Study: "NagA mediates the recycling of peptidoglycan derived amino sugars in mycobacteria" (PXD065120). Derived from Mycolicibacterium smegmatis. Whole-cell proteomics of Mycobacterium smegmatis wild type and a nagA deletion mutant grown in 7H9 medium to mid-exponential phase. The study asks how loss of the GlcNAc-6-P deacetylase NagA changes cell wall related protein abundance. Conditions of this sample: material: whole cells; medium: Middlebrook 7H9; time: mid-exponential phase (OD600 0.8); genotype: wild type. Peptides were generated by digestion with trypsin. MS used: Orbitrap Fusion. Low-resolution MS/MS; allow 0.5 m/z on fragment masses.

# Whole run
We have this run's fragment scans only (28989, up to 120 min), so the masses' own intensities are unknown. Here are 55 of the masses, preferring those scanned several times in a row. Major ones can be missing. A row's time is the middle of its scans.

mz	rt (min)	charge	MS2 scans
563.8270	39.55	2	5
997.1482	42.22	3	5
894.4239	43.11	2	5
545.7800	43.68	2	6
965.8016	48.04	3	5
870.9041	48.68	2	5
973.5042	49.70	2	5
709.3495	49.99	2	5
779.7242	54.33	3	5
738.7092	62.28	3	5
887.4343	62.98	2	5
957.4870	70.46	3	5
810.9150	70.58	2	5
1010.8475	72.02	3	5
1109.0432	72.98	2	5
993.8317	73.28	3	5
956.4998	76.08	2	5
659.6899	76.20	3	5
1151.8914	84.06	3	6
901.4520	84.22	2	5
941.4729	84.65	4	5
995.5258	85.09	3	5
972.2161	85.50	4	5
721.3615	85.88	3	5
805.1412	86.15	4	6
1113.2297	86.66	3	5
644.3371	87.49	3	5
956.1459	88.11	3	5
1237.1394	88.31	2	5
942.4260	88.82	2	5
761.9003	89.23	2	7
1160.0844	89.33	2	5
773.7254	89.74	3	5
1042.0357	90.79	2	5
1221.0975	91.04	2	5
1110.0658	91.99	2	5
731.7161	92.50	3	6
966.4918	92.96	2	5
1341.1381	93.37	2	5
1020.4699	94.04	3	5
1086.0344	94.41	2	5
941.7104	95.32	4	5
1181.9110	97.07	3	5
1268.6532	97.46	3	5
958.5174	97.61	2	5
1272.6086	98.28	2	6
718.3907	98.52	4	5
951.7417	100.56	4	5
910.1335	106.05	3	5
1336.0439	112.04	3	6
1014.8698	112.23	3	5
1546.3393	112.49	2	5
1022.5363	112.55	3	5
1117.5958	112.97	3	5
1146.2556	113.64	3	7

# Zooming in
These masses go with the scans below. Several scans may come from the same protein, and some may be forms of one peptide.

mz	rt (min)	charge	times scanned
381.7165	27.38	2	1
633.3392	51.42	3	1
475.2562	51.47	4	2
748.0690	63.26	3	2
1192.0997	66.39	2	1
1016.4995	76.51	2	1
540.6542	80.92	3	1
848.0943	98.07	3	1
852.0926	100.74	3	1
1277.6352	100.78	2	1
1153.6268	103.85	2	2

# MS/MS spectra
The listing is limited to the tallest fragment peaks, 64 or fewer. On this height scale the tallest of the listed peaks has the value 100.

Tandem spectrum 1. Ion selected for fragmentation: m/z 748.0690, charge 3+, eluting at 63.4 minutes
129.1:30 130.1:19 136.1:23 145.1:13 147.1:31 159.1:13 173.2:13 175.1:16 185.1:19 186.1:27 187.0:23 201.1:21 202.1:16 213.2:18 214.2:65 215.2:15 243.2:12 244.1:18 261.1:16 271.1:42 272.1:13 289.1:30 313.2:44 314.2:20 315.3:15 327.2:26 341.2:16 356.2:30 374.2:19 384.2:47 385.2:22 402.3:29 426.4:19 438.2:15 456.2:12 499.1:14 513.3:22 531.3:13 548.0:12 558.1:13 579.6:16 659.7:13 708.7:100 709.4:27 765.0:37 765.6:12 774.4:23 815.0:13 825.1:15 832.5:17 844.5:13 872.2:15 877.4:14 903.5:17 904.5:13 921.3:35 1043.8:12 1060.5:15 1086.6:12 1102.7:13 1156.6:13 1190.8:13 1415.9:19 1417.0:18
Peptide call: SGGSIVNVLPESAKEGSVEAAIK [99%]
Marked peaks: 147.1 -> y1, 402.3 -> y4, 531.3 -> y5, 774.4 -> y8, 903.5 -> y9, 1102.7 -> y11, 659.7 -> y13²⁺, 708.7 -> y14²⁺, 765.0 -> y15²⁺, 145.1 -> b2, 289.1 -> b4, 129.1 -> y1-H2O, 243.2 -> y2-NH3, 313.2 -> y3-H2O, 513.3 -> y5-H2O, 271.1 -> b4-H2O, 384.2 -> b5-H2O, 261.1 -> a4, 374.2 -> a5, 921.3 -> y18²⁺ or b19²⁺

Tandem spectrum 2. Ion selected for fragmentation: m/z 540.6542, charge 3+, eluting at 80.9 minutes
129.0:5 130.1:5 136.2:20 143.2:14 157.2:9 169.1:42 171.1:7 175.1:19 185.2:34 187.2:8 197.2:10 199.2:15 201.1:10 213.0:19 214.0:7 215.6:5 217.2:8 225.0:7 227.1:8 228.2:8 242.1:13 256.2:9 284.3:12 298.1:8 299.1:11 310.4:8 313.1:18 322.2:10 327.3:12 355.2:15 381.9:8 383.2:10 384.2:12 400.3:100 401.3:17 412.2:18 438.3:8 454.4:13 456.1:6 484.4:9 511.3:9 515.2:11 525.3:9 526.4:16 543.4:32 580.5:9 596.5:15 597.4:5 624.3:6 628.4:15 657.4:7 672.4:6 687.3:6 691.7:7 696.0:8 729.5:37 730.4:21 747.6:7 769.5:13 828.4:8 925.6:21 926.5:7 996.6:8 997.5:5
Peptide call: VLAAVGIAPVTLDPQR [99%]
Marked peaks: 175.1 -> y1, 400.3 -> y3, 515.2 -> y4, 628.4 -> y5, 729.5 -> y6, 828.4 -> y7, 925.6 -> y8, 996.6 -> y9, 213.0 -> b2, 284.3 -> b3, 355.2 -> b4, 454.4 -> b5, 511.3 -> b6, 157.2 -> y1-H2O, 383.2 -> y3-NH3, 185.2 -> a2, 327.3 -> a4, 596.5 -> a7, 256.2 -> a3 or b6²⁺, 401.3 -> y3 iso1, 730.4 -> y6 iso1, 926.5 -> y8 iso1, 997.5 -> y9 iso1

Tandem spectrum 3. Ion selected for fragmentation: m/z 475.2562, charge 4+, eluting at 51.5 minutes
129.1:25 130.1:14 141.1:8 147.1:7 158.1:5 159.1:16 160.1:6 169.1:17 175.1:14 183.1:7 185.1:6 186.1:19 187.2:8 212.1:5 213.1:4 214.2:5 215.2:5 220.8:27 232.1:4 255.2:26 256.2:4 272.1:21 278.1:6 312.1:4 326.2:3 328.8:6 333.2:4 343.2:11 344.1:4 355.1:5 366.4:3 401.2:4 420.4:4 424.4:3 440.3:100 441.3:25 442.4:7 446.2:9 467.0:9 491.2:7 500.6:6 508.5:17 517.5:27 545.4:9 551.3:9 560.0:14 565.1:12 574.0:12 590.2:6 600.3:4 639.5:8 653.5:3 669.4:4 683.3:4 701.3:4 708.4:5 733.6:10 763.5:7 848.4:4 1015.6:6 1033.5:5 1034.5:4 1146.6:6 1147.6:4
Peptide call: GQFPHHLDTLVNVPAPR [99%]
Marked peaks: 175.1 -> y1, 272.1 -> y2, 343.2 -> y3, 440.3 -> y4, 220.8 -> y4²⁺, 653.5 -> y6, 186.1 -> b2, 333.2 -> b3, 467.0 -> b8²⁺, 1033.5 -> b9, 517.5 -> b9²⁺, 1146.6 -> b10, 574.0 -> b10²⁺, 255.2 -> y2-NH3, 326.2 -> y3-NH3, 169.1 -> b2-NH3, 1015.6 -> b9-H2O, 508.5 -> b9-H2O²⁺, 565.1 -> b10-H2O²⁺, 441.3 -> y4 iso1, 1147.6 -> b10 iso1

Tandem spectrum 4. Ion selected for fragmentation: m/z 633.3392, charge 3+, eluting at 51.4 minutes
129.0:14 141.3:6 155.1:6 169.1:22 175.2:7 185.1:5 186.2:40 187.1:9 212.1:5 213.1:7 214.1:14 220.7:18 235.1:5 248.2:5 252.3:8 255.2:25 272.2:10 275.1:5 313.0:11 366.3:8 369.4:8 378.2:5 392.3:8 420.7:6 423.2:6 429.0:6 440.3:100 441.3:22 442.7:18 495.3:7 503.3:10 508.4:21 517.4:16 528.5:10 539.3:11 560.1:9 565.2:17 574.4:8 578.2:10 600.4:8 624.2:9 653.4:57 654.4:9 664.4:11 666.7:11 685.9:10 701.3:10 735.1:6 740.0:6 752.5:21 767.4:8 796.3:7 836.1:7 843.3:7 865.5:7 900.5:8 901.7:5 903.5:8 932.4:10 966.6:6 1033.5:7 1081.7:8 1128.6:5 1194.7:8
Same neutral mass as scan 3, at another charge and at about the same time. The peaks in common include scan 3's b2, b9, b9²⁺, y1, y2, y4, y4²⁺ and y6.
Peptide call: GQFPHHLDTLVNVPAPR [99%]
Marked peaks: 175.2 -> y1, 272.2 -> y2, 440.3 -> y4, 220.7 -> y4²⁺, 653.4 -> y6, 752.5 -> y7, 865.5 -> y8, 966.6 -> y9, 1081.7 -> y10, 1194.7 -> y11, 666.7 -> y12²⁺, 735.1 -> y13²⁺, 186.2 -> b2, 932.4 -> b8, 1033.5 -> b9, 517.4 -> b9²⁺, 255.2 -> y2-NH3, 423.2 -> y4-NH3, 169.1 -> b2-NH3, 508.4 -> b9-H2O²⁺, 1128.6 -> b10-H2O, 539.3 -> y5 or a5, 441.3 -> y4 iso1, 654.4 -> y6 iso1

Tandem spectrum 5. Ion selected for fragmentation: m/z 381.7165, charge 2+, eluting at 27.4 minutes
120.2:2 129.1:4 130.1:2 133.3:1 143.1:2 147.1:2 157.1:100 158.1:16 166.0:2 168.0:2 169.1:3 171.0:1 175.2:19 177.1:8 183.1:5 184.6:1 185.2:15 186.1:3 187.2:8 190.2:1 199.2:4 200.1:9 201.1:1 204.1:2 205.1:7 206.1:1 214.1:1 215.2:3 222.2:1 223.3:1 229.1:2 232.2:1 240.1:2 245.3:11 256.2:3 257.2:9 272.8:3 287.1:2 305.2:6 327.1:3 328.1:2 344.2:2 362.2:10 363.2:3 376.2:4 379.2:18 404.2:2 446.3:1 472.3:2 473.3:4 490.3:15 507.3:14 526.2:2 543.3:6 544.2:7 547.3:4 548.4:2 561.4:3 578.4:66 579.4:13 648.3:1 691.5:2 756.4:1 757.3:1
Peptide call: AIAQGFR [99%]
Marked peaks: 175.2 -> y1, 379.2 -> y3, 507.3 -> y4, 578.4 -> y5, 691.5 -> y6, 185.2 -> b2, 256.2 -> b3, 305.2 -> y2-NH3, 362.2 -> y3-NH3, 490.3 -> y4-NH3, 561.4 -> y5-NH3, 157.1 -> a2, 120.2 -> imm F, 363.2 -> y3-NH3 iso1, 579.4 -> y5 iso1

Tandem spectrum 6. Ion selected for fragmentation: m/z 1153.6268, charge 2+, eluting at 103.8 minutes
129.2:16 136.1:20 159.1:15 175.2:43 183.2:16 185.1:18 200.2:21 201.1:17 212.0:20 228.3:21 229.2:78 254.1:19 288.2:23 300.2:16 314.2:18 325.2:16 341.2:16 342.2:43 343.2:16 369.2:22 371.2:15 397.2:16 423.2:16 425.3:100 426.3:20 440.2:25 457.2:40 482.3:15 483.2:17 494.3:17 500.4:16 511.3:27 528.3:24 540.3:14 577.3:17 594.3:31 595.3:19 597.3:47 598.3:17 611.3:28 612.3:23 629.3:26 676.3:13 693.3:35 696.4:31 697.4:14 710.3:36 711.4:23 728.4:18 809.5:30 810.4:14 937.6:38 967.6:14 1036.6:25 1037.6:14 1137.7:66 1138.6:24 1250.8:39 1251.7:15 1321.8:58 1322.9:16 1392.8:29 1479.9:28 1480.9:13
Peptide call: NNLDATVVSAALTVQIVGDHLR [99%]
Marked peaks: 175.2 -> y1, 288.2 -> y2, 425.3 -> y3, 540.3 -> y4, 597.3 -> y5, 696.4 -> y6, 809.5 -> y7, 937.6 -> y8, 1036.6 -> y9, 1137.7 -> y10, 1250.8 -> y11, 1321.8 -> y12, 1392.8 -> y13, 1479.9 -> y14, 229.2 -> b2, 342.2 -> b3, 457.2 -> b4, 528.3 -> b5, 629.3 -> b6, 728.4 -> b7, 212.0 -> b2-NH3, 325.2 -> b3-NH3, 440.2 -> b4-NH3, 511.3 -> b5-NH3, 611.3 -> b6-H2O, 710.3 -> b7-H2O, 967.6 -> b10-H2O, 314.2 -> a3, 500.4 -> a5, 426.3 -> y3 iso1, 598.3 -> y5 iso1, 697.4 -> y6 iso1, 1037.6 -> y9 iso1, 1138.6 -> y10 iso1, 1251.7 -> y11 iso1, 1322.9 -> y12 iso1

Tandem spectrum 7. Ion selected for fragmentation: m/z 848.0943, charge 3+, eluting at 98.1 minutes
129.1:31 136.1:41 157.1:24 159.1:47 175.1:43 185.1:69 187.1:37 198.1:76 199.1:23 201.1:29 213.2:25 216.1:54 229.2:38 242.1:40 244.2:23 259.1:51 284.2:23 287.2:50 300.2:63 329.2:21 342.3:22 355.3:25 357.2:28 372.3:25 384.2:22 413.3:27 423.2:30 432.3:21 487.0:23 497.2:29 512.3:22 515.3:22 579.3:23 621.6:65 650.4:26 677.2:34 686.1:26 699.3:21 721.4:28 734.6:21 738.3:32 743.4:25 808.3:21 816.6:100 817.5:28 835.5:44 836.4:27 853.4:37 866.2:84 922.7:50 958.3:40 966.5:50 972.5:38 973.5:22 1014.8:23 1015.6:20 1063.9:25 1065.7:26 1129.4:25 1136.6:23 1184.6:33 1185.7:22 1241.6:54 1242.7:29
Peptide call: ASGALDLALVFNEGPDHNAAGVFTR [99%]
Marked peaks: 175.1 -> y1, 423.2 -> y3, 579.3 -> y5, 650.4 -> y6, 721.4 -> y7, 835.5 -> y8, 972.5 -> y9, 487.0 -> y9²⁺, 1184.6 -> y11, 1241.6 -> y12, 621.6 -> y12²⁺, 686.1 -> y13²⁺, 816.6 -> y15²⁺, 866.2 -> y16²⁺, 922.7 -> y17²⁺, 958.3 -> y18²⁺, 1014.8 -> y19²⁺, 159.1 -> b2, 216.1 -> b3, 287.2 -> b4, 515.3 -> b6, 699.3 -> b8, 157.1 -> y1-H2O, 198.1 -> b3-H2O, 497.2 -> b6-H2O, 372.3 -> a5, 259.1 -> y2-NH3 or a4, 836.4 -> y8 iso1, 973.5 -> y9 iso1, 1185.7 -> y11 iso1, 1242.7 -> y12 iso1

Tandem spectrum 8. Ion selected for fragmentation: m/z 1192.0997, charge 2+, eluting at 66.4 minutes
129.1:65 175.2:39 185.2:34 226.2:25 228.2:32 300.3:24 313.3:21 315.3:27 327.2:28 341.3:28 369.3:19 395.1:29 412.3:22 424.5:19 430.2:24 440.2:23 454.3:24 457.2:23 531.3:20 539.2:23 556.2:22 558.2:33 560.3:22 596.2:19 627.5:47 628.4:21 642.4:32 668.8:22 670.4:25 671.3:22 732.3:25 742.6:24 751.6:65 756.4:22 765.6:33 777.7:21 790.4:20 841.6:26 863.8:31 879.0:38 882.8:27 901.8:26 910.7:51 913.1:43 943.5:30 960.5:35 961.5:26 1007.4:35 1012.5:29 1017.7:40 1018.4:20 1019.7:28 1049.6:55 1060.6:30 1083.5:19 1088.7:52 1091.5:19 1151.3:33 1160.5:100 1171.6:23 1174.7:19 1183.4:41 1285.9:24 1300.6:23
Peptide call: VLAGVTEIVHEM[+15.9949]AGGLTGGEEAAR [90%]
Marked peaks: 175.2 -> y1, 790.4 -> y8, 960.5 -> y10, 1017.7 -> y11, 1088.7 -> y12, 751.6 -> y15²⁺, 341.3 -> b4, 440.2 -> b5, 670.4 -> b7, 882.8 -> b9, 1019.7 -> b10, 228.2 -> y2-H2O, 300.3 -> y3-NH3, 943.5 -> y10-NH3, 765.6 -> b8-H2O, 185.2 -> a2, 313.3 -> a4, 412.3 -> a5, 642.4 -> a7, 1183.4 -> precursor-H2O²⁺, 961.5 -> y10 iso1

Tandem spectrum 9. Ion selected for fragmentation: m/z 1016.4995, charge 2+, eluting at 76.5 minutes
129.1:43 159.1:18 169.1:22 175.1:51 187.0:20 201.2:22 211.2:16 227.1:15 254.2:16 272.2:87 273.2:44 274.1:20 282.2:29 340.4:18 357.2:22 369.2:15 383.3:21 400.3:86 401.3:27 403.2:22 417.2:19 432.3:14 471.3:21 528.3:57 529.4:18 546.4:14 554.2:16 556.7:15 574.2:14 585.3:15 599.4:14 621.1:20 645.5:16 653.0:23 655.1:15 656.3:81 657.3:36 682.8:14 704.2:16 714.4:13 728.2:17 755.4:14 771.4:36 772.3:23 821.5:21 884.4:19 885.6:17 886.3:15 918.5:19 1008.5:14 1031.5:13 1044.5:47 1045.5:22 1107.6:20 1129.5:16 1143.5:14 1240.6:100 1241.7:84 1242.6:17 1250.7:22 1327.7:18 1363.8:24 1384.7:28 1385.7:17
Peptide call: ISVSFNGSPVC[+57.0215]IDGAGAPGAR [99%]
Marked peaks: 175.1 -> y1, 400.3 -> y4, 471.3 -> y5, 528.3 -> y6, 599.4 -> y7, 656.3 -> y8, 771.4 -> y9, 884.4 -> y10, 1044.5 -> y11, 1143.5 -> y12, 1240.6 -> y13, 1327.7 -> y14, 1384.7 -> y15, 201.2 -> b2, 383.3 -> y4-NH3, 282.2 -> b3-H2O, 369.2 -> b4-H2O, 272.2 -> a3, 401.3 -> y4 iso1, 529.4 -> y6 iso1, 657.3 -> y8 iso1, 772.3 -> y9 iso1, 1045.5 -> y11 iso1, 1241.7 -> y13 iso1, 1385.7 -> y15 iso1

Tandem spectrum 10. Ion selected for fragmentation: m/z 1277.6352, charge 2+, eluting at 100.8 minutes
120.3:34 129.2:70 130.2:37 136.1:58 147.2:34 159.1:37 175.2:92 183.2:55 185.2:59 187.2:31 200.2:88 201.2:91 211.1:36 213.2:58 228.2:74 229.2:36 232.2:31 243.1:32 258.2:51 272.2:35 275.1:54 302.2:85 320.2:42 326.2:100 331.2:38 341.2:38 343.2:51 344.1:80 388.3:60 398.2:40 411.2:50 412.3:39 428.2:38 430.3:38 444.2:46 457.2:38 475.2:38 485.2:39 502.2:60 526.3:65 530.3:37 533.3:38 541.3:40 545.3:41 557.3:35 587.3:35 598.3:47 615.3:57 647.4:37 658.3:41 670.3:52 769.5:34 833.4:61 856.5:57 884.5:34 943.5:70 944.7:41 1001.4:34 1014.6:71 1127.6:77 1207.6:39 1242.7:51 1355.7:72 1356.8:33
Peptide call: EVDLSGADVDVVIDLASGEHSATVR [99%]
Marked peaks: 175.2 -> y1, 533.3 -> y5, 670.3 -> y6, 856.5 -> y8, 943.5 -> y9, 1014.6 -> y10, 1127.6 -> y11, 1242.7 -> y12, 1355.7 -> y13, 884.5 -> y17²⁺, 344.1 -> b3, 457.2 -> b4, 1001.4 -> b10, 326.2 -> b3-H2O, 526.3 -> b5-H2O, 201.2 -> a2, 944.7 -> y9 iso1, 1356.8 -> y13 iso1

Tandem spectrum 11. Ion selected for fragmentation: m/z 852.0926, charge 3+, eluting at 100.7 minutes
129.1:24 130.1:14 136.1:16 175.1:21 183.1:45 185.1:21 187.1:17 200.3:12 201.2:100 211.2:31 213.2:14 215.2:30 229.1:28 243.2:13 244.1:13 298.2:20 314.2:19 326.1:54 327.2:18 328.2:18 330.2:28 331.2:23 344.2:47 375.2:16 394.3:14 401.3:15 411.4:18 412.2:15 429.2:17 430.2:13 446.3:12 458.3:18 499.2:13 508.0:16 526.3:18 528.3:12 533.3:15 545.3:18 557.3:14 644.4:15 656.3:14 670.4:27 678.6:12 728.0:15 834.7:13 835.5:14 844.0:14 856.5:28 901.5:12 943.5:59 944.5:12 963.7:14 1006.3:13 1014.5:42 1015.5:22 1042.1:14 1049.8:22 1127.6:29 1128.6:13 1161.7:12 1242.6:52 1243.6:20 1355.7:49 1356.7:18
Same neutral mass as scan 10, at another charge and at about the same time. Shared peaks include scan 10's y5, y6, y8, y9, y10, y11, y12 and y13.
Peptide call: EVDLSGADVDVVIDLASGEHSATVR [99%]
Marked peaks: 175.1 -> y1, 375.2 -> y3, 446.3 -> y4, 533.3 -> y5, 670.4 -> y6, 856.5 -> y8, 943.5 -> y9, 1014.5 -> y10, 508.0 -> y10²⁺, 1127.6 -> y11, 1242.6 -> y12, 1355.7 -> y13, 678.6 -> y13²⁺, 728.0 -> y14²⁺, 557.3 -> y16³⁺, 1006.3 -> y20²⁺, 1049.8 -> y21²⁺, 229.1 -> b2, 344.2 -> b3, 211.2 -> b2-H2O, 326.1 -> b3-H2O, 526.3 -> b5-H2O, 201.2 -> a2, 644.4 -> a7, 944.5 -> y9 iso1, 1015.5 -> y10 iso1, 1128.6 -> y11 iso1, 1243.6 -> y12 iso1, 1356.7 -> y13 iso1

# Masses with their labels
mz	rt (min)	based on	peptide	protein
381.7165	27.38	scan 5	AIAQGFR	Short chain dehydrogenase (A0QYD4)
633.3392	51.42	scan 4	GQFPHHLDTLVNVPAPR	Short chain dehydrogenase (A0QYD4)
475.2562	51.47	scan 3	GQFPHHLDTLVNVPAPR	Short chain dehydrogenase (A0QYD4)
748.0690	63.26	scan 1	SGGSIVNVLPESAKEGSVEAAIK	Short chain dehydrogenase (A0QYD4)
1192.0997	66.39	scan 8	VLAGVTEIVHEM[+15.9949]AGGLTGGEEAAR	argJ
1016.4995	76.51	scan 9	ISVSFNGSPVC[+57.0215]IDGAGAPGAR	argJ
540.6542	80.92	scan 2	VLAAVGIAPVTLDPQR	argJ
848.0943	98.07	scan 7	ASGALDLALVFNEGPDHNAAGVFTR	argJ
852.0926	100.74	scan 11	EVDLSGADVDVVIDLASGEHSATVR	argJ
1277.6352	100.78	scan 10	EVDLSGADVDVVIDLASGEHSATVR	argJ
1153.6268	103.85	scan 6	NNLDATVVSAALTVQIVGDHLR	Short chain dehydrogenase (A0QYD4)

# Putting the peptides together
- Scans 1, 3, 4, 5 and 6: 4 peptides of Short chain dehydrogenase (MSMEG_3619, A0QYD4). These scans cover residues 16-22, 65-81 and 101-145 of its 223 residues.
- Scans 2, 7, 8, 9, 10 and 11: 5 peptides of Arginine biosynthesis bifunctional protein ArgJ (argJ, A0QYT1). These scans cover residues 28-52, 134-157 and 320-381 of its 398 residues.